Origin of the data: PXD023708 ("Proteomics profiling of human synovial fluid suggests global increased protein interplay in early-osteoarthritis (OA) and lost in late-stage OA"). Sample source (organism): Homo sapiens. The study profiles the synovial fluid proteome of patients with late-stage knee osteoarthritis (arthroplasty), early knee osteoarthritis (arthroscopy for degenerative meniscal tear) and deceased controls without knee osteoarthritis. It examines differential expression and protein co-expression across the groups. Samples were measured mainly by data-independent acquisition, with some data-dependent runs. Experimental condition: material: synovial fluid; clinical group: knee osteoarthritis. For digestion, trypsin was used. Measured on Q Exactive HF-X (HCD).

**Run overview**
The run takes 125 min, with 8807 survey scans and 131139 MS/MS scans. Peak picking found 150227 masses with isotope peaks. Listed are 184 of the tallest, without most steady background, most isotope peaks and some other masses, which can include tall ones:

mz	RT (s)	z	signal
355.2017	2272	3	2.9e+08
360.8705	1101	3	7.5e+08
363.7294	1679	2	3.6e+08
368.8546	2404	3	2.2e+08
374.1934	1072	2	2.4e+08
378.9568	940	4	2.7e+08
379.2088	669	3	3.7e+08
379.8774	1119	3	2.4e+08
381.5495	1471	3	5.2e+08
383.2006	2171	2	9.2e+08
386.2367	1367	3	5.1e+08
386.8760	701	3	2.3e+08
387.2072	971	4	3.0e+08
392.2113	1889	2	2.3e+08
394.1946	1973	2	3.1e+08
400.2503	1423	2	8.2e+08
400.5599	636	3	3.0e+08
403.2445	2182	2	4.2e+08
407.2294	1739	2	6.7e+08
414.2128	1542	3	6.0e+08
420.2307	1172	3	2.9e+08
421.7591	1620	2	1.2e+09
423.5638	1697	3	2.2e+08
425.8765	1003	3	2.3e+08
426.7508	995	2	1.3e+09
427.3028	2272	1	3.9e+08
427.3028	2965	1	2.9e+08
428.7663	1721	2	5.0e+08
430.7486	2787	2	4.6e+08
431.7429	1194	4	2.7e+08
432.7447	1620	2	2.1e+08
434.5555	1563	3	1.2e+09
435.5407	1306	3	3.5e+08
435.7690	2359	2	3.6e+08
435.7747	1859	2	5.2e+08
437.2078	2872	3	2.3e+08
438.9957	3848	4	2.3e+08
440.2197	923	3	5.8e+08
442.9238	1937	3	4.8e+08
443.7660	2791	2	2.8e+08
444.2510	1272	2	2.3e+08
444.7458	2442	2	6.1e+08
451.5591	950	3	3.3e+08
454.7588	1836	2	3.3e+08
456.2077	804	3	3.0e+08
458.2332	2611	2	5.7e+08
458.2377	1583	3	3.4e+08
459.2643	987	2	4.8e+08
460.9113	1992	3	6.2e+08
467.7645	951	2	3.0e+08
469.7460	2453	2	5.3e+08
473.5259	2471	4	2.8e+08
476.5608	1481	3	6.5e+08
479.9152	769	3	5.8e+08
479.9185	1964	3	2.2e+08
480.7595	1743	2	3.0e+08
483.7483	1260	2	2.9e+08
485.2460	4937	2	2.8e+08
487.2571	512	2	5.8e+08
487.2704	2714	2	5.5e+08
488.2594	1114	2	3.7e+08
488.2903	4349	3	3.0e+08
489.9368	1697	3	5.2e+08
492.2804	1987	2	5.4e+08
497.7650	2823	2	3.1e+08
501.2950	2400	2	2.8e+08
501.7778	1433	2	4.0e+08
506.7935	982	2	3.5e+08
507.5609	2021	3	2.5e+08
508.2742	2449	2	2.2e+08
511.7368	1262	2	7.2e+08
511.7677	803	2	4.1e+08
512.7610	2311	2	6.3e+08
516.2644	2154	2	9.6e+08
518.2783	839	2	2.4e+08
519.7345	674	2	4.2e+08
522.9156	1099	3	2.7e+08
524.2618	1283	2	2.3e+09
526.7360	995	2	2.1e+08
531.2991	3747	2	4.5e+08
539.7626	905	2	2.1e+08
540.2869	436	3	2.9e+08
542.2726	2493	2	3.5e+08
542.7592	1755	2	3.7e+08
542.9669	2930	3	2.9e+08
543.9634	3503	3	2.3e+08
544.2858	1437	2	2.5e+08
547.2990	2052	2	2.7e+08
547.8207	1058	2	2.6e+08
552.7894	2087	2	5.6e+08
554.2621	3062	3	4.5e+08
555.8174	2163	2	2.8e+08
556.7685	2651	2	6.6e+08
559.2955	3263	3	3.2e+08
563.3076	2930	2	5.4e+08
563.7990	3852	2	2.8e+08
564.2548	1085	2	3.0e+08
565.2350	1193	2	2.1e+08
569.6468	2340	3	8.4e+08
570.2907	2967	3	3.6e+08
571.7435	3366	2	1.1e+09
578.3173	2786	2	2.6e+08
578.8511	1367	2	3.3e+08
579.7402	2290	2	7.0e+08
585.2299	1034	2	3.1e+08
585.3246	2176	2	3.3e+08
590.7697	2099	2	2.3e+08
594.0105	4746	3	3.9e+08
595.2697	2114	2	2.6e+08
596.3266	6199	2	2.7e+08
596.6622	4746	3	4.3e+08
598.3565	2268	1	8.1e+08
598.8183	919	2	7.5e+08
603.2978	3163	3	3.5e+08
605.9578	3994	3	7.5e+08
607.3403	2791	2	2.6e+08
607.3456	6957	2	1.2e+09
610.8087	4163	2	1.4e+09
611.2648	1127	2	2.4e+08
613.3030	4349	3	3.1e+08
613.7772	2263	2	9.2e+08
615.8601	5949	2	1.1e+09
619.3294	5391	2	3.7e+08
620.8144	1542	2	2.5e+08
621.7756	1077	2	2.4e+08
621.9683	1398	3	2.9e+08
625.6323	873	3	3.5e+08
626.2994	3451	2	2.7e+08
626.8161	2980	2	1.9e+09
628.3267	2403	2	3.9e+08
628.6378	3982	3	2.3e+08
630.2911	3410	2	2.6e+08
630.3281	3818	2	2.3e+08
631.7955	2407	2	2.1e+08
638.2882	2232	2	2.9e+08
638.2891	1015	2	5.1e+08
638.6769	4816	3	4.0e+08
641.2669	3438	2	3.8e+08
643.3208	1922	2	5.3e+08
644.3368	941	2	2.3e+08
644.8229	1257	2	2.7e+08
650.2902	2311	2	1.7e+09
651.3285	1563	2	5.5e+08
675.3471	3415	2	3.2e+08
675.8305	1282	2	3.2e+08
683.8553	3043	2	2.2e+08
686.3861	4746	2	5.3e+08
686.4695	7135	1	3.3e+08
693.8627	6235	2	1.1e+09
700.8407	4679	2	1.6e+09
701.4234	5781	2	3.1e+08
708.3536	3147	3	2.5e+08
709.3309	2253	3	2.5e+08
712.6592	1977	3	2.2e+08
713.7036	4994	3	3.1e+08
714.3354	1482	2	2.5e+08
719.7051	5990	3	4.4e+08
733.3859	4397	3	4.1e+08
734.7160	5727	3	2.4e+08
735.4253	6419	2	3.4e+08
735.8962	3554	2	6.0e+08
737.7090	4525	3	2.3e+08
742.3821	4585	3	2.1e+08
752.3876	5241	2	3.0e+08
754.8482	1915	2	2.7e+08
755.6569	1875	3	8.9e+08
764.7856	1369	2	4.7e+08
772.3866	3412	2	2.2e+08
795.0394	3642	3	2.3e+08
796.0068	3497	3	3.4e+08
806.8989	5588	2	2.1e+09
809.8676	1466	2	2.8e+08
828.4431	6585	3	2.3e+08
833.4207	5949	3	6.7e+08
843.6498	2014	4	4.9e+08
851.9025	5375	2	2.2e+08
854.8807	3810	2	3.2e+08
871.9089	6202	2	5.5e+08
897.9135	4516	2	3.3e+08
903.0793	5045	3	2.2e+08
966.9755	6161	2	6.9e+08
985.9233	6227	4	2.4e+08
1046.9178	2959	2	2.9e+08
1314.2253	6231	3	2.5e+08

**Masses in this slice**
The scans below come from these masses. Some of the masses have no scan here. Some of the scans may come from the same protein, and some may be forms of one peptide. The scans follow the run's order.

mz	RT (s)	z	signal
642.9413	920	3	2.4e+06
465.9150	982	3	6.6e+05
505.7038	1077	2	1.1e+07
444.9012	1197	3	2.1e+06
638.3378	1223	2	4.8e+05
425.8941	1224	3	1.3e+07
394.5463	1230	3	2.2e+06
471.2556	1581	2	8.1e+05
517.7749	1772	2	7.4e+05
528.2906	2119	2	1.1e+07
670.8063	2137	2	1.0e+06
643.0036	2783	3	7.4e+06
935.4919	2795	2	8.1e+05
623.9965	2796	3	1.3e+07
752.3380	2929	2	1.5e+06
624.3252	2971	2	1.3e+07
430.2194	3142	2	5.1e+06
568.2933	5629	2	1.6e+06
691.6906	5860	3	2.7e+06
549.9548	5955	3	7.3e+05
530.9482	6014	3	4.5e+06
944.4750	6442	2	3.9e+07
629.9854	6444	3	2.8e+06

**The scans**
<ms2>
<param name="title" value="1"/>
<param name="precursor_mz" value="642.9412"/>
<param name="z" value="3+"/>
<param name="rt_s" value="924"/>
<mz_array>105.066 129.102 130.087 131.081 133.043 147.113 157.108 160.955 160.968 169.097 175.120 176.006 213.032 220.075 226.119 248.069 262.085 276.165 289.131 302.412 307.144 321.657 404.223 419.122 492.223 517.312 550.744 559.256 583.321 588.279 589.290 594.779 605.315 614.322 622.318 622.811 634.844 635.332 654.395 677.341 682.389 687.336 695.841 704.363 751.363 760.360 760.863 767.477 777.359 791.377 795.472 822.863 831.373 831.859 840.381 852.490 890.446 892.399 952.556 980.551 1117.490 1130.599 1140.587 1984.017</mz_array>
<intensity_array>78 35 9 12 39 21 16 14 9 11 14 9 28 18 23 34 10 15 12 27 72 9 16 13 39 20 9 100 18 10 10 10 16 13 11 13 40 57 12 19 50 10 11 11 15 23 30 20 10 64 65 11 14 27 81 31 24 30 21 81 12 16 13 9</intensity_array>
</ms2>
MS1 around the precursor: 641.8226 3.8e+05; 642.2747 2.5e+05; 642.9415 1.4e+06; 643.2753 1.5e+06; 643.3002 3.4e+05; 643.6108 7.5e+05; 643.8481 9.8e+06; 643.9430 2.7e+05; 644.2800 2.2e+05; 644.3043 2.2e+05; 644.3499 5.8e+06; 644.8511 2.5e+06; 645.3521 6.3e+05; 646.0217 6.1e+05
Peak labels:
y(1) +R	175.120
y(2) +T	276.165
y(3) +Q	404.223
y(4) +L	517.312
y(5) +C[Carbamidomethyl]	677.341
y(6) +N	791.377
y(7) +V	890.446
y(11)^2+	695.841
y(12)^2+ +E	760.360
y(13)^2+ +C[Carbamidomethyl]	840.381
b(2) +SC[Carbamidomethyl]	248.069
y(1)-H2O	157.108
y(10)-H2O^2+	622.318
y(10)-NH3^2+	622.811
y(11)-NH3^2+	687.336
y(12)-H2O^2+	751.363
y(13)-H2O^2+	831.373
y(13)-NH3^2+	831.859
a(2)	220.075
C[Carbamidomethyl]EE internal	419.122
immonium C(cam)	133.043
y(12)^2+ iso1	760.863
Possible identities:
1. SC[Carbamidomethyl]C[Carbamidomethyl]EEQN[Deamidated]KVNC[Carbamidomethyl]LQTR - 0.80
2. SC[Carbamidomethyl]C[Carbamidomethyl]EEQ[Deamidated]NKVNC[Carbamidomethyl]LQTR - 0.15
Source protein: Afamin (AFM, P43652)

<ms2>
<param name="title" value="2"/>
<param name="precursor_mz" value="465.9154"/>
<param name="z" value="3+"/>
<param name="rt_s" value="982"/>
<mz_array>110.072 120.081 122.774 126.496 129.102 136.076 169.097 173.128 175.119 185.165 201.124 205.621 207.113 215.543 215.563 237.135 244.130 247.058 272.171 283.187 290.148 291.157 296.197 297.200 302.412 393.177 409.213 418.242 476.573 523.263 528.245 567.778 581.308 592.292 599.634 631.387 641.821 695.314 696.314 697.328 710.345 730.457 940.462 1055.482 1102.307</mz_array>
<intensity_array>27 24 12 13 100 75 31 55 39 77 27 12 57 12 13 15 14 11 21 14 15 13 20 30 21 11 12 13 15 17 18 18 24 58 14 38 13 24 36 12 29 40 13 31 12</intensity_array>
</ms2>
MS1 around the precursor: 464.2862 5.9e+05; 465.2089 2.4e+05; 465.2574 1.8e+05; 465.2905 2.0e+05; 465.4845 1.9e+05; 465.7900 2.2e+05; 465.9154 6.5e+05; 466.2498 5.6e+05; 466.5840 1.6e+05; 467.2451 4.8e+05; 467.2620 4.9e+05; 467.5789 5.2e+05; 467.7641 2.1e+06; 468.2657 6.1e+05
Peak labels:
y(1) +R	175.119
y(2) +D	290.148
y(3) +K	418.242
y(4) +Y	581.308
y(4)^2+	291.157
y(5) +E	710.345
y(7) +MV	940.462
y(8) +D	1055.482
y(8)^2+	528.245
y(9)^2+ +K	592.292
y(10)^2+ +V	641.821
a(2)	185.165
immonium Y	136.076
Possible identities:
1. LVKDMVEYKDR - 0.99
Source protein: Afamin (AFM, P43652)

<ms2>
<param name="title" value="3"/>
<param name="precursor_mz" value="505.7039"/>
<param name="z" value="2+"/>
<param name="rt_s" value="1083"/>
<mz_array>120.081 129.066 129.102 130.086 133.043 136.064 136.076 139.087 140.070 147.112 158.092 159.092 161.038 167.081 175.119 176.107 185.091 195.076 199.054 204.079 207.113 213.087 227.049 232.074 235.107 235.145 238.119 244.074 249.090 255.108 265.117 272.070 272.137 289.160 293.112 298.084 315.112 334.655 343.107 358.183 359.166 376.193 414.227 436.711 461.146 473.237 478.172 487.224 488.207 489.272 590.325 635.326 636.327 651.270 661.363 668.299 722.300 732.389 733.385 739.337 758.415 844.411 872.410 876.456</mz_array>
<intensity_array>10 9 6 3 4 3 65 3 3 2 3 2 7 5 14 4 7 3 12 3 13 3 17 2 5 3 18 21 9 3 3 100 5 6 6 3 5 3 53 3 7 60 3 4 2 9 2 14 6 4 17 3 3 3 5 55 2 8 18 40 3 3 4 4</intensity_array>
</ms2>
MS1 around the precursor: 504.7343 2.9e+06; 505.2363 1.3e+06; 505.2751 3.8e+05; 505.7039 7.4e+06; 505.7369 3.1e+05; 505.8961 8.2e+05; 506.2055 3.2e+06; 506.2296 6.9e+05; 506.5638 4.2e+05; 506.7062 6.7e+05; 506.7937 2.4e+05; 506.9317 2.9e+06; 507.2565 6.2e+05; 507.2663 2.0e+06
Peak labels:
y(1) +R	175.119
y(2) +N	289.160
y(3) +S	376.193
y(5) +YE	668.299
y(5)^2+	334.655
y(6) +A	739.337
b(2) +C[Carbamidomethyl]Q[Ammonia-loss]	272.070
b(3) +A	343.107
y(1)-NH3	158.092
y(2)-NH3	272.137
y(3)-H2O	358.183
y(3)-NH3	359.166
y(4)-H2O	487.224
y(4)-NH3	488.207
y(5)-NH3	651.270
a(1)	133.043
a(2)	244.074
a(3)	315.112
AY-CO internal	207.113
AY internal	235.107
YE-CO internal	265.117
YE internal	293.112
immonium Y	136.076
Possible identities:
1. C[Carbamidomethyl]Q[Ammonia-loss]AYESNR - 0.75
Source protein: Afamin (AFM, P43652), if the peptide is right

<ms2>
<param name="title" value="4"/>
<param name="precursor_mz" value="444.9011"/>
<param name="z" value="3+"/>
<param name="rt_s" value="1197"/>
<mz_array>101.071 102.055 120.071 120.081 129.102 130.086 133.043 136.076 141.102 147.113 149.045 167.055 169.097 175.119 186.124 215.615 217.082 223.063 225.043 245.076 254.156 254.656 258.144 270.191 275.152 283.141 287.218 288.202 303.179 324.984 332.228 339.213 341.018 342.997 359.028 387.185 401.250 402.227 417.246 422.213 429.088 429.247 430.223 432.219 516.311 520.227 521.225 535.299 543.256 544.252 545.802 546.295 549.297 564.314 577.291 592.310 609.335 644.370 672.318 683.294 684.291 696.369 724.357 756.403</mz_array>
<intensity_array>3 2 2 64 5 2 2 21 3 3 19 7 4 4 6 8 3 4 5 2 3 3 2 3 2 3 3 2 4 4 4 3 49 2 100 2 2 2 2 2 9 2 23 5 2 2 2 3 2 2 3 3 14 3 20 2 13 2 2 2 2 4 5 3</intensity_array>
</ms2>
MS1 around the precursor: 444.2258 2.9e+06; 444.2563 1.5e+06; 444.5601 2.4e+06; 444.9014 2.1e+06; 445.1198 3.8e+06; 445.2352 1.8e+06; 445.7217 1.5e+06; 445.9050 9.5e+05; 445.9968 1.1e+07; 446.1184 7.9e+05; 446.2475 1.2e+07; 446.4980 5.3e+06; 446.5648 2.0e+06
Peak labels:
y(1) +K	147.113
y(2) +K[Carbamidomethyl]	332.228
y(4) +YN	609.335
y(5) +F	756.403
b(2) +RL	270.191
b(3) +C[Carbamidomethyl]	430.223
b(3)^2+	215.615
b(4) +F	577.291
b(5) +F	724.357
y(1)-H2O	129.102
y(1)-NH3	130.086
y(3)-NH3	429.247
y(4)-NH3	592.310
a(3)	402.227
a(4)	549.297
a(5)	696.369
immonium F	120.081
immonium C(cam)	133.043
immonium Y	136.076
Possible identities:
1. RLC[Carbamidomethyl]FFYNK[Carbamidomethyl]K - 0.90
Source protein: Afamin (AFM, P43652)

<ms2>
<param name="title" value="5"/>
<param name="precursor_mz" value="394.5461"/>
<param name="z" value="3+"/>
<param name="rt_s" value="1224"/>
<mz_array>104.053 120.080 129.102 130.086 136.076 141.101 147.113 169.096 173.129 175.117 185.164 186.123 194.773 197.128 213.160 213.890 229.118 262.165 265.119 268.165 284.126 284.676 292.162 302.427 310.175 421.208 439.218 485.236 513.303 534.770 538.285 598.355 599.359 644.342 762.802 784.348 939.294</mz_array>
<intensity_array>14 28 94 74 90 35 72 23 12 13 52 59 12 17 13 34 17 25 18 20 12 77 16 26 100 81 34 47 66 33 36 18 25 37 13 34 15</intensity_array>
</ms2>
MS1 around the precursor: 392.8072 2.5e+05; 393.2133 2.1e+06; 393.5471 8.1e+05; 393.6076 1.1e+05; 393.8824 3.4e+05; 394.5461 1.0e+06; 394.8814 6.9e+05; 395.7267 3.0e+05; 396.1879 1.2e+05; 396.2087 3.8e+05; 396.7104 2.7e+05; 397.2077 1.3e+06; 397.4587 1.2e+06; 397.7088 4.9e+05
Peak labels:
y(1) +K	147.113
y(2) +Y	310.175
y(3) +E	439.218
y(4) +V	538.285
y(6) +DM	784.348
y(7)^2+ +K[Carbamidomethyl]	485.236
y(8)^2+ +V	534.770
b(2) +LV	213.160
b(4) +K[Carbamidomethyl]D	513.303
b(5) +M	644.342
y(1)-H2O	129.102
y(1)-NH3	130.086
y(2)-H2O	292.162
y(3)-H2O	421.208
a(2)	185.164
VE internal	229.118
immonium M	104.053
immonium Y	136.076
Possible identities:
1. LVK[Carbamidomethyl]DMVEYK - 0.75
Source protein: Afamin (AFM, P43652), if the peptide is right

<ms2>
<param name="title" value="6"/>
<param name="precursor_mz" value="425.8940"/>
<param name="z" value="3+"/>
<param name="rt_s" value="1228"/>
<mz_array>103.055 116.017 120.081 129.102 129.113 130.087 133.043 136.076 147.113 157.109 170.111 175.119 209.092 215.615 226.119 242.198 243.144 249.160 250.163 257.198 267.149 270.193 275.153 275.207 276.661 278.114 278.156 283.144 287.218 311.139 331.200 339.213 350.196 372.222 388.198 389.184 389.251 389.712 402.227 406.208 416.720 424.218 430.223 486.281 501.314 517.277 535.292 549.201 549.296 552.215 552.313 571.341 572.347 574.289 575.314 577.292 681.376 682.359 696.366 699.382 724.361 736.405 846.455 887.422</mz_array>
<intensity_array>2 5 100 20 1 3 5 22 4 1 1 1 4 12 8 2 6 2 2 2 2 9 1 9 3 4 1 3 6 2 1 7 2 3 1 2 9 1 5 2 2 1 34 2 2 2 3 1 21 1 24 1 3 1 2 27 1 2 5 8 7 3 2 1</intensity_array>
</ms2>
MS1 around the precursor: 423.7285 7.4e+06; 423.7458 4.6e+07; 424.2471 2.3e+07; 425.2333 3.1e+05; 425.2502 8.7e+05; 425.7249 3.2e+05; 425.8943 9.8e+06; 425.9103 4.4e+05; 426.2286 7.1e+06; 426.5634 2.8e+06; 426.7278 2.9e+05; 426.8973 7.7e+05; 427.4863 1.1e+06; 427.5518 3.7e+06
Against scan 4, the neutral mass is about 57.02 Da lighter. Recurring here: scan 4's b(2), b(3), b(3)^2+, b(4), b(5) and y(1). Moved by the same mass: that scan's y(2) to 275.207, y(4) to 552.313, y(5) to 699.382.
Peak labels:
y(1) +K	147.113
y(2) +K	275.207
y(3) +N	389.251
y(4) +Y	552.313
y(4)^2+	276.661
y(5) +F	699.382
y(5)^2+	350.196
y(6) +F	846.455
b(2) +RL	270.193
b(3) +C[Carbamidomethyl]	430.223
b(3)^2+	215.615
b(4) +F	577.292
b(5) +F	724.361
b(6) +Y	887.422
y(1)-H2O	129.102
y(1)-NH3	130.087
y(2)-H2O	257.198
y(3)-NH3	372.222
y(4)-NH3	535.292
y(5)-NH3	682.359
a(1)	129.113
a(2)	242.198
a(3)	402.227
a(4)	549.296
a(5)	696.366
NK internal	243.144
YN internal	278.114
FY-CO internal	283.144
FY internal	311.139
YNK internal	406.208
immonium F	120.081
immonium C(cam)	133.043
immonium Y	136.076
Possible identities:
1. RLC[Carbamidomethyl]FFYNKK - 0.99
Source protein: Afamin (AFM, P43652)

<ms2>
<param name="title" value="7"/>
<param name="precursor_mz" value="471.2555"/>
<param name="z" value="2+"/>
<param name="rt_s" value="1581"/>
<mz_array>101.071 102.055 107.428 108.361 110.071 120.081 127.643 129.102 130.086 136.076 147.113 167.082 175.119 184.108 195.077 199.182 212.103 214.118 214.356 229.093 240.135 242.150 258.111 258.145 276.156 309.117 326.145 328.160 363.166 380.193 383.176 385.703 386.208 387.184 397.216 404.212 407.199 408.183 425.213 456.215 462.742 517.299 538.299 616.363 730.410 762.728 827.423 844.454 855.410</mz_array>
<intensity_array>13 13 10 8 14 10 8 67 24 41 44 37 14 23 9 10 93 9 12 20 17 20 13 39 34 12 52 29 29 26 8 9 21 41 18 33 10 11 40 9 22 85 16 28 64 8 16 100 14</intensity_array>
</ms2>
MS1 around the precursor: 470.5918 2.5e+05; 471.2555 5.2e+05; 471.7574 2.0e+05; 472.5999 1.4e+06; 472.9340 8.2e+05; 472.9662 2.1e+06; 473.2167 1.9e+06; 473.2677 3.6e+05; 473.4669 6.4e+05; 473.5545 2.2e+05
Peak labels:
y(1) +K	147.113
y(2) +E	276.156
y(3) +Q	404.212
y(4) +L	517.299
y(5) +V	616.363
y(6) +N	730.410
y(7) +N	844.454
b(2) +PN	212.103
b(3) +N	326.145
b(4) +V	425.213
b(5) +L	538.299
y(1)-H2O	129.102
y(1)-NH3	130.086
y(2)-H2O	258.145
y(3)-H2O	386.208
y(3)-NH3	387.184
y(7)-NH3	827.423
b(2)-NH3	195.077
b(3)-NH3	309.117
b(4)-H2O	407.199
b(4)-NH3	408.183
a(2)	184.108
a(4)	397.216
p-NH3^2+	462.742
NV internal	214.118
NN internal	229.093
LQ internal	242.150
NNV internal	328.160
immonium Q	101.071
immonium E	102.055
Possible identities:
1. PNNVLQEK - 0.99
Source protein: Afamin (AFM, P43652)

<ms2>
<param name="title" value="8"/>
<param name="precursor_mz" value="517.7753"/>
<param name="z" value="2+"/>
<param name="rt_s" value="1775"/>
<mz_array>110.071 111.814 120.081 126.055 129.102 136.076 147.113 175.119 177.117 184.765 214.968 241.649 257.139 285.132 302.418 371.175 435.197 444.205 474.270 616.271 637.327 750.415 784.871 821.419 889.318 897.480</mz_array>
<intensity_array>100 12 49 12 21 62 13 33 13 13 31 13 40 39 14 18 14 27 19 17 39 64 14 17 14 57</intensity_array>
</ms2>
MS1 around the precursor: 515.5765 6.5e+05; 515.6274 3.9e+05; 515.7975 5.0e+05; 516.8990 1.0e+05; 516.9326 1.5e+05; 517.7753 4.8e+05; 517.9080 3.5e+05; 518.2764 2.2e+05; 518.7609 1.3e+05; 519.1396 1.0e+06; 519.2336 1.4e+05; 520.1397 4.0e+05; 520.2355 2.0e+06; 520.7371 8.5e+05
Peak labels:
y(1) +R	175.119
y(4) +EVA	474.270
y(5) +Y	637.327
y(6) +L	750.415
y(7) +F	897.480
b(2) +HF	285.132
a(2)	257.139
immonium H	110.071
immonium F	120.081
immonium Y	136.076
Possible identities:
1. HFLYEVAR - 0.99
Source protein: Afamin (AFM, P43652)

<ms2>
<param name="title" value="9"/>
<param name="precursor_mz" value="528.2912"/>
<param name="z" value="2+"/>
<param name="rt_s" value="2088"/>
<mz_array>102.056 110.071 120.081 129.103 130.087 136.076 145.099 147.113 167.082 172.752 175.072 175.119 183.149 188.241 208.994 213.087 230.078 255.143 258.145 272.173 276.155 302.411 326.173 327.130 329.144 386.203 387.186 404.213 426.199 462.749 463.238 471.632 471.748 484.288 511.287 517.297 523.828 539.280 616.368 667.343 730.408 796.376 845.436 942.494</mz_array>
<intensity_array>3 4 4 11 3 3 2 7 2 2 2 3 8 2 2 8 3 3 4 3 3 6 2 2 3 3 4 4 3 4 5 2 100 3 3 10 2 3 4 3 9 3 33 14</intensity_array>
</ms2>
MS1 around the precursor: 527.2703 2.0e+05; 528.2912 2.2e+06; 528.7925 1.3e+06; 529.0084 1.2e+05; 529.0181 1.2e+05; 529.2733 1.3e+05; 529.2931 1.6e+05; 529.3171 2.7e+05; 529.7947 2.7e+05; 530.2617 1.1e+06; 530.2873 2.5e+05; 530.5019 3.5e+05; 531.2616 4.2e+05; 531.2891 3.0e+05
Relative to scan 7, this peptide measures about 114.07 Da heavier. The peaks in common include that scan's y(1), y(2), y(3), y(4), y(5) and y(6). Shifted by that mass: that scan's b(2) to 326.173 (b(3) here), b(4) to 539.280 (b(5) here).
Peak labels:
y(1) +K	147.113
y(2) +E	276.155
y(3) +Q	404.213
y(4) +L	517.297
y(5) +V	616.368
y(6) +N	730.408
y(7) +N[Deamidated]	845.436
y(8) +P	942.494
y(8)^2+	471.748
b(3) +LPN[Deamidated]	326.173
b(5) +NV	539.280
y(1)-H2O	129.103
y(1)-NH3	130.087
y(2)-H2O	258.145
y(3)-H2O	386.203
y(3)-NH3	387.186
y(8)-H2O^2+	462.749
y(8)-NH3^2+	463.238
a(2)	183.149
a(5)	511.287
PN[Deamidated] internal	213.087
N[Deamidated]N internal	230.078
PN[Deamidated]N internal	327.130
N[Deamidated]NV internal	329.144
PN[Deamidated]NV internal	426.199
PN[Deamidated]NVLQ internal	667.343
immonium E	102.056
Possible identities:
1. LPN[Deamidated]NVLQEK - 0.99
Source protein: Afamin (AFM, P43652)

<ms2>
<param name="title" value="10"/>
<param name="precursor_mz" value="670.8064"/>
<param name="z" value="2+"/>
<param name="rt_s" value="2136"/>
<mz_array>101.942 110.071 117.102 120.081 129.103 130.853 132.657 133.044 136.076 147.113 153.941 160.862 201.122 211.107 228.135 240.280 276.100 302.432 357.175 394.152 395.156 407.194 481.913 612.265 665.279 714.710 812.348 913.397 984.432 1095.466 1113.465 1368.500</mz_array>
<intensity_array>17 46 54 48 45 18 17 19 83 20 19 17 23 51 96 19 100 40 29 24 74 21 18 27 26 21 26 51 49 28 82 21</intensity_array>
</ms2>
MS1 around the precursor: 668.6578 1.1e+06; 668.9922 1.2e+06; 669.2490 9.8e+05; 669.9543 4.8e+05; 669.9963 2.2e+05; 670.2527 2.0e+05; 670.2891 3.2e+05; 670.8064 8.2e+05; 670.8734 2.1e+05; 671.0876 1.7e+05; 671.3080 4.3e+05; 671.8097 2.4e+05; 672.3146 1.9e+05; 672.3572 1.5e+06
Peak labels:
y(1) +K	147.113
y(3) +ME	407.194
y(5) +EE	665.279
y(6) +F	812.348
y(7) +T	913.397
y(8) +A	984.432
y(9) +E	1113.465
b(2) +VQ	228.135
b(3) +E	357.175
y(1)-H2O	129.103
y(9)-H2O	1095.466
y(10)-H2O^2+	612.265
b(2)-NH3	211.107
immonium F	120.081
Possible identities:
1. VQEATFEEMEK - 0.99
Source protein: Afamin (AFM, P43652)

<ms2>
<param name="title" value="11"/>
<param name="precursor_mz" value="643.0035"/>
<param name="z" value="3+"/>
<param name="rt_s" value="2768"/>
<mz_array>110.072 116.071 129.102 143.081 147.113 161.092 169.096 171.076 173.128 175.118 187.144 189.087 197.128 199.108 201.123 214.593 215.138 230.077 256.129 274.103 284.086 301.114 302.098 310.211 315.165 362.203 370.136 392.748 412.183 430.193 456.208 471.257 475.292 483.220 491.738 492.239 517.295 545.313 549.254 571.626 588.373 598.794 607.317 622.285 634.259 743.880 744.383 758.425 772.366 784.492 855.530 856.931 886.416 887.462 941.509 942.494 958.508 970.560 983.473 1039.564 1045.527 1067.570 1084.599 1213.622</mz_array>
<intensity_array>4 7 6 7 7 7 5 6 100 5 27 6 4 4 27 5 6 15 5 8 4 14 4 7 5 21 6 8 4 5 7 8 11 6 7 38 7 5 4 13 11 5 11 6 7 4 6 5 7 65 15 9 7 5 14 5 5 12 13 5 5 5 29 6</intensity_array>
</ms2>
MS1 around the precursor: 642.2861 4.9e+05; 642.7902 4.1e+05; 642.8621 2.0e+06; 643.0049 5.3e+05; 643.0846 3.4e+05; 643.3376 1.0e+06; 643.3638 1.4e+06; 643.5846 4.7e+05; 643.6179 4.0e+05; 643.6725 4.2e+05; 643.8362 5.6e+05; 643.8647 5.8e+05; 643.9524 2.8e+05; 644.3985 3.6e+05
Peak labels:
y(1) +K	147.113
y(4) +LQE	517.295
y(8)	941.509
y(8)^2+	471.257
y(12)^2+	743.880
y(14)^2+ +PE	856.931
y(14)^3+	571.626
b(2) +TL	215.138
y(1)-H2O	129.102
b(2)-H2O	197.128
a(2)	187.144
y(12)^2+ iso1	744.383
Possible identities:
1. TLPEC[Carbamidomethyl]SK[Carbamidomethyl]LPNNVLQEK - 0.35
Source protein: Afamin (AFM, P43652), if the peptide is right

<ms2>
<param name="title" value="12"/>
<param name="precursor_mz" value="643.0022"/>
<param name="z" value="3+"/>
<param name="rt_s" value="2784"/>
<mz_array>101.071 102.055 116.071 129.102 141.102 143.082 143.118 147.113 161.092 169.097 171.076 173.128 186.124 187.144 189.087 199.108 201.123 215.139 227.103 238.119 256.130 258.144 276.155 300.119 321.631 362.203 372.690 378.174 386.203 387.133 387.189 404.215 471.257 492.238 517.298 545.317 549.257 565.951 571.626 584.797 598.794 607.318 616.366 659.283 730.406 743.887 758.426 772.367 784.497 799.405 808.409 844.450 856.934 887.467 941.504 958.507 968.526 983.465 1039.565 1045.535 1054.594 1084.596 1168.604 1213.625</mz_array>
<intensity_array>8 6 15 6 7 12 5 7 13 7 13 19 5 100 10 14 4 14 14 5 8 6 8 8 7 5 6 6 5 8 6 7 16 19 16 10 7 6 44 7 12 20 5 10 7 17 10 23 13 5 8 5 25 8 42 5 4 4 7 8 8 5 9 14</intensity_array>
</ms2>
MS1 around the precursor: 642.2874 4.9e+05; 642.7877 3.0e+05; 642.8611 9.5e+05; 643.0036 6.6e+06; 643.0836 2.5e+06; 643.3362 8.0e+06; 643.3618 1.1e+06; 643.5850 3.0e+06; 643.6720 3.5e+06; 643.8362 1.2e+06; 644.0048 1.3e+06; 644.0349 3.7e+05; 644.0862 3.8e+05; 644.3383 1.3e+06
Compared with scan 7, the neutral mass is about 985.49 Da heavier. Shared peaks include that scan's y(1), y(2), y(3), y(4), y(5), y(6) and y(7).
Peak labels:
y(1) +K	147.113
y(2) +E	276.155
y(3) +Q	404.215
y(4) +L	517.298
y(5) +V	616.366
y(6) +N	730.406
y(7) +N	844.450
y(8) +P	941.504
y(8)^2+	471.257
y(9) +L	1054.594
y(12)^2+ +C[Carbamidomethyl]SK[Carbamidomethyl]	743.887
y(13)^2+ +E	808.409
y(14)^2+ +P	856.934
y(14)^3+	571.626
b(2) +TL	215.139
y(1)-H2O	129.102
y(2)-H2O	258.144
y(3)-H2O	386.203
y(3)-NH3	387.189
y(13)-H2O^2+	799.405
a(2)	187.144
PE-CO internal	199.108
PE internal	227.103
PEC[Carbamidomethyl] internal	387.133
PEC[Carbamidomethyl]SK[Carbamidomethyl] internal	659.283
PEC[Carbamidomethyl]SK[Carbamidomethyl]L internal	772.367
immonium Q	101.071
immonium E	102.055
Possible identities:
1. TLPEC[Carbamidomethyl]SK[Carbamidomethyl]LPNNVLQEK - 0.75
Source protein: Afamin (AFM, P43652), if the peptide is right

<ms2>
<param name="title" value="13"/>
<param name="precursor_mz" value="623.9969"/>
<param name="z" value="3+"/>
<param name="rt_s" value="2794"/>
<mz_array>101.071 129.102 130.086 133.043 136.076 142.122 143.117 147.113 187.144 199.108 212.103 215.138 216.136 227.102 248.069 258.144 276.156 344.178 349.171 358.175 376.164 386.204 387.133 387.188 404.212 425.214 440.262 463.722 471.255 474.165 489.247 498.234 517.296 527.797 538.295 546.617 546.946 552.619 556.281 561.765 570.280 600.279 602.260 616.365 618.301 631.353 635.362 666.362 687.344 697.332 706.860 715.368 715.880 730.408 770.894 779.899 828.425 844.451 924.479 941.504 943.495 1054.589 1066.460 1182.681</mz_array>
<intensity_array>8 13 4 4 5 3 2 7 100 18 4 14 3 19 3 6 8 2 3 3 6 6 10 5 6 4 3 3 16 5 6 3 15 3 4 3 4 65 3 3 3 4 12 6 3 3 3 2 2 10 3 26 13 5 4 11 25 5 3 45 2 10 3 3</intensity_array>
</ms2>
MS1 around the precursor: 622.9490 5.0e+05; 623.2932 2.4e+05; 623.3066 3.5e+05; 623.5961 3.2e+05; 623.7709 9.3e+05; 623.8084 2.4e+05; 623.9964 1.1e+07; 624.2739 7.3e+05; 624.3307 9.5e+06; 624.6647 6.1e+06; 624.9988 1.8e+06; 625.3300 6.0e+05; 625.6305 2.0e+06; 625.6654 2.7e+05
Relative to scan 7, this peptide measures about 928.47 Da heavier. Shared peaks include scan 7's y(1), y(2), y(3), y(4), y(5), y(6) and y(7).
Peak labels:
y(1) +K	147.113
y(2) +E	276.156
y(3) +Q	404.212
y(4) +L	517.296
y(5) +V	616.365
y(6) +N	730.408
y(7) +N	844.451
y(8) +P	941.504
y(8)^2+	471.255
y(9) +L	1054.589
y(9)^2+	527.797
y(10) +K	1182.681
y(11)^2+ +S	635.362
y(12)^2+ +C[Carbamidomethyl]	715.368
y(13)^2+ +E	779.899
y(14)^2+ +P	828.425
y(14)^3+	552.619
b(2) +TL	215.138
y(1)-H2O	129.102
y(1)-NH3	130.086
y(2)-H2O	258.144
y(3)-H2O	386.204
y(3)-NH3	387.188
y(8)-NH3	924.479
y(12)-NH3^2+	706.860
y(13)-H2O^2+	770.894
a(2)	187.144
PE-CO internal	199.108
PN internal	212.103
SK internal	216.136
PE internal	227.102
C[Carbamidomethyl]S internal	248.069
C[Carbamidomethyl]SK internal	376.164
PEC[Carbamidomethyl] internal	387.133
PNNV internal	425.214
PEC[Carbamidomethyl]S internal	474.165
C[Carbamidomethyl]SKL internal	489.247
PNNVL internal	538.295
PEC[Carbamidomethyl]SK internal	602.260
immonium Q	101.071
immonium C(cam)	133.043
Possible identities:
1. TLPEC[Carbamidomethyl]SKLPNNVLQEK - 0.99
Source protein: Afamin (AFM, P43652)

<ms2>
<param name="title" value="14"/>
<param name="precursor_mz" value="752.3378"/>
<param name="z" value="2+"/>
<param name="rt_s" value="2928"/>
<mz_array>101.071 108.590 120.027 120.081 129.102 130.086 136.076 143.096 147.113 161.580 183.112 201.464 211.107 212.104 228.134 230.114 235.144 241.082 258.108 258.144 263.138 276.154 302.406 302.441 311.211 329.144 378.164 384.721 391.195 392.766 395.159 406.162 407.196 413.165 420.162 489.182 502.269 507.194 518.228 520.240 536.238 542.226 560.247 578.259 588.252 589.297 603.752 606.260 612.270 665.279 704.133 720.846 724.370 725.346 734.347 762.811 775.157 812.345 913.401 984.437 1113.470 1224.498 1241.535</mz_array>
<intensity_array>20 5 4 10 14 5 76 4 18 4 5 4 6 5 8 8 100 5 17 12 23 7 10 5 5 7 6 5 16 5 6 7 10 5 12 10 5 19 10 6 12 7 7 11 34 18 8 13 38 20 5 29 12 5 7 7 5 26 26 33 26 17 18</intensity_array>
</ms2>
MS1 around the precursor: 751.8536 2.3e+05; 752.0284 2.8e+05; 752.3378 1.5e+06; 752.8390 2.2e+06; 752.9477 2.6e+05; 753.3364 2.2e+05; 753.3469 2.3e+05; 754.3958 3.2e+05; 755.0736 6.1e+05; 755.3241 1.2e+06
Compared with scan 10, this peptide measures about 163.06 Da heavier. The peaks in common include scan 10's y(1), y(3), y(5), y(6), y(7), y(8) and y(9). Moved by the same mass: scan 10's b(2) to 391.195 (b(3) here), b(3) to 520.240 (b(4) here).
Peak labels:
y(1) +K	147.113
y(2) +E	276.154
y(3) +M	407.196
y(4) +E	536.238
y(5) +E	665.279
y(6) +F	812.345
y(7) +T	913.401
y(8) +A	984.437
y(9) +E	1113.470
y(10) +Q	1241.535
b(2) +YV	263.138
b(3) +Q	391.195
b(4) +E	520.240
y(1)-H2O	129.102
y(1)-NH3	130.086
y(2)-H2O	258.144
y(4)-H2O	518.228
y(10)-NH3	1224.498
y(10)-H2O^2+	612.270
a(2)	235.144
VQ internal	228.134
QE-CO internal	230.114
QE internal	258.108
QEA internal	329.144
TFE internal	378.164
FEE internal	406.162
immonium Q	101.071
immonium F	120.081
immonium Y	136.076
Possible identities:
1. YVQEATFEEMEK - 0.99
Source protein: Afamin (AFM, P43652)

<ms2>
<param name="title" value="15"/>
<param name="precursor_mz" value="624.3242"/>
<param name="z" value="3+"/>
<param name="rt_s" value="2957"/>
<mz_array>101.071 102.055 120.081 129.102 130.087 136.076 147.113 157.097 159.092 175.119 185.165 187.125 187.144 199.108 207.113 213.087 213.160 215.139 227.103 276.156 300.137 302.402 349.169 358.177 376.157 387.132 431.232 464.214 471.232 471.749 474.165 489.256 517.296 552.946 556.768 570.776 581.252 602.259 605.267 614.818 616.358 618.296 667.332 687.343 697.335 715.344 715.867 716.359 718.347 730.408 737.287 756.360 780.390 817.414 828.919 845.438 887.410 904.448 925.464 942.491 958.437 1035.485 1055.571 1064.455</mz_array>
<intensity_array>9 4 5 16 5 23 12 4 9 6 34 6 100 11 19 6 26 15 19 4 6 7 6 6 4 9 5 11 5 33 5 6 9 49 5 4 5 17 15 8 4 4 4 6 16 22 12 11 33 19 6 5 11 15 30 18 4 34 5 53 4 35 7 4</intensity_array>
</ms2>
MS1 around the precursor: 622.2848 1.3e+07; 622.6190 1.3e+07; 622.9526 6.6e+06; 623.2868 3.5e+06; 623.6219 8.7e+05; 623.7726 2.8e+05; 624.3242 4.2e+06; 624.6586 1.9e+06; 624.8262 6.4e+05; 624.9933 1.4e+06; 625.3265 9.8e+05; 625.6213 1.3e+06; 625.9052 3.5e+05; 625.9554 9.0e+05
Against scan 13, this peptide measures about 0.98 Da heavier. Shared peaks include that scan's b(2), y(1), y(2), y(4), y(5) and y(6). Shifted by that mass, divided by the ion's charge: scan 13's y(7) to 845.438, y(8) to 942.491, y(8)^2+ to 471.749, y(9) to 1055.571, y(12)^2+ to 715.867.
Peak labels:
y(1) +K	147.113
y(2) +E	276.156
y(4) +LQ	517.296
y(5) +V	616.358
y(6) +N	730.408
y(7) +N[Deamidated]	845.438
y(8) +P	942.491
y(8)^2+	471.749
y(9) +L	1055.571
y(12)^2+ +C[Carbamidomethyl]SK	715.867
y(13)^2+ +E	780.390
y(14)^2+ +P	828.919
y(14)^3+	552.946
b(2) +TL	215.139
y(1)-H2O	129.102
y(1)-NH3	130.087
y(8)-NH3	925.464
a(2)	187.144
PEC[Carbamidomethyl] internal	387.132
PEC[Carbamidomethyl]S internal	474.165
PEC[Carbamidomethyl]SK internal	602.259
PEC[Carbamidomethyl]SKL internal	715.344
immonium Q	101.071
immonium E	102.055
Possible identities:
1. TLPEC[Carbamidomethyl]SKLPN[Deamidated]NVLQEK - 0.90
2. TLPEC[Carbamidomethyl]SKLPNN[Deamidated]VLQEK - 0.10
Source protein: Afamin (AFM, P43652)

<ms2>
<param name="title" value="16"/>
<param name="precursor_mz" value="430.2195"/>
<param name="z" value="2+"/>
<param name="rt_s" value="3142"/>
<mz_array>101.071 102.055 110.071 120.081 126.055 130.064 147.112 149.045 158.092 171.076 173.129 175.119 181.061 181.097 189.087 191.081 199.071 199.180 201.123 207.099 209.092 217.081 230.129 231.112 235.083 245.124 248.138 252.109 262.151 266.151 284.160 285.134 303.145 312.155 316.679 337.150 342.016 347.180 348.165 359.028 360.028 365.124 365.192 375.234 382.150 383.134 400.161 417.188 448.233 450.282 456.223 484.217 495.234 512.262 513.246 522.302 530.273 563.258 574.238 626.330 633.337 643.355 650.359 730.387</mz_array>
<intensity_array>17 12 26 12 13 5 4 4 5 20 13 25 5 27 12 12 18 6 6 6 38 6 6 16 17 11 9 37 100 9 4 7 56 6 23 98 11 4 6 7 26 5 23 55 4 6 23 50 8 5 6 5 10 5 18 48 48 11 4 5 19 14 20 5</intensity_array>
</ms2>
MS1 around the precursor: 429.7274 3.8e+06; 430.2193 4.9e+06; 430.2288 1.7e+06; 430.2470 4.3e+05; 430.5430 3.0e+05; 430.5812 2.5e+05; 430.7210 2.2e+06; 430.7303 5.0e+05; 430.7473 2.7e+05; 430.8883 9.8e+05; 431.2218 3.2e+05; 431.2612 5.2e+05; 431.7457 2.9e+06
Peak labels:
y(2) +HF	303.145
y(3) +N	417.188
y(4) +L	530.273
y(5) +L	643.355
y(6) +S	730.387
b(2) +ES	217.081
y(2)-H2O	285.134
y(3)-NH3	400.161
y(4)-H2O	512.262
y(4)-NH3	513.246
y(5)-NH3	626.330
b(2)-H2O	199.071
b(3)-H2O	312.155
a(1)	102.055
a(2)	189.087
LNH internal	365.192
immonium H	110.071
immonium F	120.081
Possible identities:
1. ESLLNHF - 0.99
Source protein: Afamin (AFM, P43652)

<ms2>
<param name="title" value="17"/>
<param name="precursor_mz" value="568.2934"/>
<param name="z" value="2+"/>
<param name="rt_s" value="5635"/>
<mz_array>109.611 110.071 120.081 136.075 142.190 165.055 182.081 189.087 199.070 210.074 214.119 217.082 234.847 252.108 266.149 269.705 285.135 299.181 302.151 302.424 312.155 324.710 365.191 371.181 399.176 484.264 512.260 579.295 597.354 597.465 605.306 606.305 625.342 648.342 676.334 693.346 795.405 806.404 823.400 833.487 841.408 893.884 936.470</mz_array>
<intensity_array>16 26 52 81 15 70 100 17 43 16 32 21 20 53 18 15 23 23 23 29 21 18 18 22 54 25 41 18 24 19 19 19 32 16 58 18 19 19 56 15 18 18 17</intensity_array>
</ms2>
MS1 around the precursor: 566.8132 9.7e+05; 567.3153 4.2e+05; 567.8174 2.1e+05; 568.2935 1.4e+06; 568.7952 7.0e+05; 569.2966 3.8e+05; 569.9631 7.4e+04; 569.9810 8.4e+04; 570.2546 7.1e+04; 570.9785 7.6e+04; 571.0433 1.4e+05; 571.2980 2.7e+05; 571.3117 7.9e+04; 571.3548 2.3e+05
Relative to scan 16, this peptide measures about 276.15 Da heavier. The peaks in common include scan 16's b(2). Shifted by that mass: that scan's y(2) to 579.295 (y(4) here), y(3) to 693.346 (y(5) here), y(4) to 806.404 (y(6) here).
Peak labels:
y(1) +Y	182.081
y(4) +HFL	579.295
y(5) +N	693.346
y(6) +L	806.404
b(2) +ES	217.082
b(7)	841.408
b(2)-H2O	199.070
b(3)-H2O	312.155
b(6)-H2O	676.334
b(7)-H2O	823.400
a(2)	189.087
NH internal	252.108
HF internal	285.135
LNH internal	365.191
NHF internal	399.176
LNHF internal	512.260
immonium H	110.071
immonium F	120.081
immonium Y	136.075
Possible identities:
1. ESLLNHFLY - 0.99
Source protein: Afamin (AFM, P43652)

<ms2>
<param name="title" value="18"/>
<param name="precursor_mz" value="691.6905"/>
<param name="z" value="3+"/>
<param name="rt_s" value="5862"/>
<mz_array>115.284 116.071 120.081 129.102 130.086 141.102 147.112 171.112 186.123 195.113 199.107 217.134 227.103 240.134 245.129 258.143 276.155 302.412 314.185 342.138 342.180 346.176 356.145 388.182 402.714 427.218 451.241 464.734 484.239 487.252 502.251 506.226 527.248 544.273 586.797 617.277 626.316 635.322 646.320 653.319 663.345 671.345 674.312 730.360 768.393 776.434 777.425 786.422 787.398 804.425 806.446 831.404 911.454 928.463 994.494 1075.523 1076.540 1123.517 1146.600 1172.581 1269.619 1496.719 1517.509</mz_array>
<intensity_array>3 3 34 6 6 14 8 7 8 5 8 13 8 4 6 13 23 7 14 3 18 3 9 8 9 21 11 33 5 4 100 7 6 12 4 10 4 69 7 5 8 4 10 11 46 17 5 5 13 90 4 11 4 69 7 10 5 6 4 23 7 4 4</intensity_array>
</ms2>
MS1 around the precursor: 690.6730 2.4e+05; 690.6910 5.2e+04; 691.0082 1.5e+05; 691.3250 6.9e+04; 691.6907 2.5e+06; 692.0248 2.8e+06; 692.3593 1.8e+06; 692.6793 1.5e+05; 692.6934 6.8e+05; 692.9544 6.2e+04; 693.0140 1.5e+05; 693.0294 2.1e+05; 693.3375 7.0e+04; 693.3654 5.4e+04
Peak labels:
y(1) +K	147.112
y(2) +E	276.155
y(4) +PE	502.251
y(5) +D	617.277
y(6) +L	730.360
y(7) +T	831.404
y(8) +P	928.463
y(8)^2+	464.734
y(9) +F	1075.523
y(10) +P	1172.581
y(10)^2+	586.797
y(11) +P	1269.619
y(11)^2+	635.322
b(3) +K[Carbamidomethyl]SD	388.182
b(4) +V	487.252
b(5) +G	544.273
b(6)^2+ +F	346.176
b(7) +L	804.425
b(7)^2+	402.714
b(8)^2+ +P	451.241
y(1)-H2O	129.102
y(1)-NH3	130.086
y(2)-H2O	258.143
y(4)-H2O	484.239
y(11)-H2O^2+	626.316
b(5)-NH3	527.248
b(6)-NH3	674.312
b(7)-NH3	787.398
b(12)-H2O^2+	663.345
a(7)	776.434
PT-CO internal	171.112
PP internal	195.113
PT internal	199.107
PF-CO internal	217.134
PE internal	227.103
PF internal	245.129
PPF internal	342.180
PEE internal	356.145
PTLD internal	427.218
immonium F	120.081
Possible identities:
1. K[Carbamidomethyl]SDVGFLPPFPTLDPEEK - 0.70
2. [Carbamidomethyl]-KSDVGFLPPFPTLDPEEK - 0.20
Source protein: Afamin (AFM, P43652)

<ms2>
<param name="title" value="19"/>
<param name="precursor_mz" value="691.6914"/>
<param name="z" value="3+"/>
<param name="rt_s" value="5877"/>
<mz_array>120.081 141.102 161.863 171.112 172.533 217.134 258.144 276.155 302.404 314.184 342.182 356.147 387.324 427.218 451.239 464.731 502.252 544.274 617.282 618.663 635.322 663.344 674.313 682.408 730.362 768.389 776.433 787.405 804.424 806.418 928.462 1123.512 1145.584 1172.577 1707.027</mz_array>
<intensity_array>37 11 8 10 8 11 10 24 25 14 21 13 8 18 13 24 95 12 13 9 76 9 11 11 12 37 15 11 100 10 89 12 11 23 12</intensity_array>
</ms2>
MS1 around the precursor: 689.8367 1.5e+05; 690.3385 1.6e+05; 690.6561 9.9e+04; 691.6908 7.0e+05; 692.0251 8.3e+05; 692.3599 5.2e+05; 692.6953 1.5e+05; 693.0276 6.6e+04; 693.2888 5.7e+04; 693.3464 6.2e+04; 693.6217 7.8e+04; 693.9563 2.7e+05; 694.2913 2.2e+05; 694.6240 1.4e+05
Peak labels:
y(2) +EK	276.155
y(4) +PE	502.252
y(5) +D	617.282
y(6) +L	730.362
y(8) +PT	928.462
y(8)^2+	464.731
y(10) +PF	1172.577
y(11)^2+ +P	635.322
b(5)	544.274
b(7) +FL	804.424
b(8)^2+ +P	451.239
b(10) +PF	1145.584
y(2)-H2O	258.144
b(6)-NH3	674.313
b(7)-NH3	787.405
b(12)-H2O^2+	663.344
a(7)	776.433
PPF internal	342.182
PEE internal	356.147
PTLD internal	427.218
immonium F	120.081
Possible identities:
1. K[Carbamidomethyl]SDVGFLPPFPTLDPEEK - 0.35
Source protein: Afamin (AFM, P43652), if the peptide is right

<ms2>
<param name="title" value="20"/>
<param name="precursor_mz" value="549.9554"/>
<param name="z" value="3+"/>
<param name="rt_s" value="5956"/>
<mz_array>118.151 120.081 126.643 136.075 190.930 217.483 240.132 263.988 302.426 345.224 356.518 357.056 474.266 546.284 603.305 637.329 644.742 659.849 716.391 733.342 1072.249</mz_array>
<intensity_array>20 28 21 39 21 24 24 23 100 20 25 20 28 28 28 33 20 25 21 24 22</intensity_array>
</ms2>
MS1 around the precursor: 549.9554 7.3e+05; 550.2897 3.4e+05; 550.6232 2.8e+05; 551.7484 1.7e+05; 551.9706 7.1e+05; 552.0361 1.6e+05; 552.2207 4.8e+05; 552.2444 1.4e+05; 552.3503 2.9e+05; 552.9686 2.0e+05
Peak labels:
y(3) +VAR	345.224
y(4) +E	474.266
y(5) +Y	637.329
y(8)^2+ +H[Carbamidomethyl]FL	546.284
y(9)^2+ +N	603.305
y(10)^2+ +L	659.849
y(11)^2+ +L	716.391
immonium F	120.081
immonium Y	136.075
Possible identities:
1. ESLLNH[Carbamidomethyl]FLYEVAR - 0.70
Source protein: Afamin (AFM, P43652), if the peptide is right

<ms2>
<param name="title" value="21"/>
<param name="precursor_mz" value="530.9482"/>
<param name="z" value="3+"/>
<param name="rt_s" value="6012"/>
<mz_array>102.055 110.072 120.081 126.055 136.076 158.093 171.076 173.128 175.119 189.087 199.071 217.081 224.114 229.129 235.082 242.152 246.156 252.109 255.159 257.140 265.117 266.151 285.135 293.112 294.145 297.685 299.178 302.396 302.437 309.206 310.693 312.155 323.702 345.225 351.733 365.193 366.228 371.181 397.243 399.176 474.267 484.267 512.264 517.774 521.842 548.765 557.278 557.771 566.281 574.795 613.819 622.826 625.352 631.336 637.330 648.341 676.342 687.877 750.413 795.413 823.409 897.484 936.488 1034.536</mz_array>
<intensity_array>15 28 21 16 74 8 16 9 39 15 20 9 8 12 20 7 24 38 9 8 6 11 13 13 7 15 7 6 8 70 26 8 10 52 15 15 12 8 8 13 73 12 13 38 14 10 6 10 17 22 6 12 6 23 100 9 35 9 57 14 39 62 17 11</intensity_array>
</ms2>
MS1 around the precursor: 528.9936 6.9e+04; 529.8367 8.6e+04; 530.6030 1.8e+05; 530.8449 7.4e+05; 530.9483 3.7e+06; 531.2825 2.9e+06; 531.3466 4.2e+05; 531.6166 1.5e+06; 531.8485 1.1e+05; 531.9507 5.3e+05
Relative to scan 17, the neutral mass is about 455.25 Da heavier. The peaks in common include scan 17's b(2). Moved by the same mass: scan 17's y(1) to 637.330 (y(5) here), y(4) to 1034.536 (y(8) here).
Peak labels:
y(1) +R	175.119
y(2) +A	246.156
y(3) +V	345.225
y(4) +E	474.267
y(5) +Y	637.330
y(6) +L	750.413
y(7) +F	897.484
y(8) +H	1034.536
y(8)^2+	517.774
y(9)^2+ +N	574.795
y(10)^2+ +L	631.336
y(11)^2+ +L	687.877
b(2) +ES	217.081
y(1)-NH3	158.093
y(2)-NH3	229.129
y(9)-NH3^2+	566.281
y(10)-NH3^2+	622.826
b(2)-H2O	199.071
b(3)-H2O	312.155
b(6)-H2O	676.342
b(7)-H2O	823.409
b(8)-H2O	936.488
a(1)	102.055
a(2)	189.087
NH-CO internal	224.114
NH internal	252.109
HF-CO internal	257.140
YE-CO internal	265.117
HF internal	285.135
YE internal	293.112
LNH internal	365.193
NHF internal	399.176
LNHF internal	512.264
immonium H	110.072
immonium F	120.081
immonium Y	136.076
Possible identities:
1. ESLLNHFLYEVAR - 0.99
Source protein: Afamin (AFM, P43652)

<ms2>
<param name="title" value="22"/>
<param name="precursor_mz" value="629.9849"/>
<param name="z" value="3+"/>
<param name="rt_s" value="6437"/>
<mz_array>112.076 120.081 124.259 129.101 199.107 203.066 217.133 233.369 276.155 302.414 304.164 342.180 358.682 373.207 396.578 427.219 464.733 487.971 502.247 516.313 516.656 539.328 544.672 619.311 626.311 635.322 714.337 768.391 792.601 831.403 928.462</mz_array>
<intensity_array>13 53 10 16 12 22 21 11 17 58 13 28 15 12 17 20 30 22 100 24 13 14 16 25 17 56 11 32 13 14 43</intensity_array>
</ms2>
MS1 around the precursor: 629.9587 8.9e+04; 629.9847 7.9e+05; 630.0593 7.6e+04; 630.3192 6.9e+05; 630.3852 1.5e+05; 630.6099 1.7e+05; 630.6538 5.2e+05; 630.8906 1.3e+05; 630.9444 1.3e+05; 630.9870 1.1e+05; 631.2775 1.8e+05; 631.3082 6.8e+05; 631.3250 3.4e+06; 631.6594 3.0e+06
Peak labels:
y(2) +EK	276.155
y(4) +PE	502.247
y(7) +TLD	831.403
y(8) +P	928.462
y(8)^2+	464.733
y(11)^2+ +PPF	635.322
b(2) +SD	203.066
b(6)	619.311
y(1)-H2O	129.101
y(11)-H2O^2+	626.311
PT internal	199.107
VGF internal	304.164
PPF internal	342.180
PTLD internal	427.219
immonium F	120.081
Possible identities:
1. SDVGFLPPFPTLDPEEK - 0.90
Source protein: Afamin (AFM, P43652)

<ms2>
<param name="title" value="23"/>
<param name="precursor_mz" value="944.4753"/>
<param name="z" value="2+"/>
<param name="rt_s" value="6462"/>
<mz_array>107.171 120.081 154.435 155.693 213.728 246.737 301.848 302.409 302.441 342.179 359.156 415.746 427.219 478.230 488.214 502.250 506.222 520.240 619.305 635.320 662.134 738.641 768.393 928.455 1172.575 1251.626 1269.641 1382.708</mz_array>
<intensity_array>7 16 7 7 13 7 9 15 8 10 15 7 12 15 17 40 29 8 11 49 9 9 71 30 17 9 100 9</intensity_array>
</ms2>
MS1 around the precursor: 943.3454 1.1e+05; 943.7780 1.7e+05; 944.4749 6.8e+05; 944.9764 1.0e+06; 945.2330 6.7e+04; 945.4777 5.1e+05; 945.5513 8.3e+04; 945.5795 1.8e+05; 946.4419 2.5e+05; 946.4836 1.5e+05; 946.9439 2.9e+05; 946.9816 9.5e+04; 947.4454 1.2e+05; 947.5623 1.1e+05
The same neutral mass as scan 22, in a different charge state and at about the same time. The peaks in common include that scan's b(6), y(4), y(8) and y(11)^2+.
Peak labels:
y(4)	502.250
y(8)	928.455
y(10) +PF	1172.575
y(11) +P	1269.641
y(11)^2+	635.320
y(12) +L	1382.708
b(4)	359.156
b(5) +F	506.222
b(6) +L	619.305
y(11)-H2O	1251.626
b(5)-H2O	488.214
a(5)	478.230
PPF internal	342.179
PTLD internal	427.219
immonium F	120.081
Possible identities:
1. SDVGFLPPFPTLDPEEK - 0.90
Source protein: Afamin (AFM, P43652)

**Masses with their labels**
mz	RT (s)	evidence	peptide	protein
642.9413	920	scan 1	SC[Carbamidomethyl]C[Carbamidomethyl]EEQN[Deamidated]KVNC[Carbamidomethyl]LQTR (site uncertain)	AFM
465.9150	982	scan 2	LVKDMVEYKDR	AFM
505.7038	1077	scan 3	C[Carbamidomethyl]Q[Ammonia-loss]AYESNR (uncertain)	AFM, if the peptide is right
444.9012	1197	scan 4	RLC[Carbamidomethyl]FFYNK[Carbamidomethyl]K	AFM
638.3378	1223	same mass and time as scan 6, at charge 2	RLC[Carbamidomethyl]FFYNKK	AFM
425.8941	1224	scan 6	RLC[Carbamidomethyl]FFYNKK	AFM
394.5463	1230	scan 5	LVK[Carbamidomethyl]DMVEYK (uncertain)	AFM, if the peptide is right
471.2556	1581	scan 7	PNNVLQEK	AFM
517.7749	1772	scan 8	HFLYEVAR	AFM
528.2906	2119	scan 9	LPN[Deamidated]NVLQEK	AFM
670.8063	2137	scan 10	VQEATFEEMEK	AFM
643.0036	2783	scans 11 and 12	TLPEC[Carbamidomethyl]SK[Carbamidomethyl]LPNNVLQEK (uncertain)	AFM, if the peptide is right
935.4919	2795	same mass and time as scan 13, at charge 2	TLPEC[Carbamidomethyl]SKLPNNVLQEK	AFM
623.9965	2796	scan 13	TLPEC[Carbamidomethyl]SKLPNNVLQEK	AFM
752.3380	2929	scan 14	YVQEATFEEMEK	AFM
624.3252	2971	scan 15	TLPEC[Carbamidomethyl]SKLPN[Deamidated]NVLQEK (site uncertain)	AFM
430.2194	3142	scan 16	ESLLNHF	AFM
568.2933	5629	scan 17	ESLLNHFLY	AFM
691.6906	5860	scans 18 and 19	K[Carbamidomethyl]SDVGFLPPFPTLDPEEK (site uncertain)	AFM
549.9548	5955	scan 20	ESLLNH[Carbamidomethyl]FLYEVAR (uncertain)	AFM, if the peptide is right
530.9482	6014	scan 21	ESLLNHFLYEVAR	AFM
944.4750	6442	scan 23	SDVGFLPPFPTLDPEEK	AFM
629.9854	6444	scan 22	SDVGFLPPFPTLDPEEK	AFM

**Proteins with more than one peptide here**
- Scans 1, 2, 4, 6, 7, 8, 9, 10, 13, 14, 15, 16, 17, 18, 21, 22 and 23: 14 peptides of Afamin (AFM, P43652). These scans cover residues 54-76, 82-97, 122-147, 156-168 and 191-205 of its 599 residues. Scans 3, 5, 11, 12, 19 and 20 may belong here too.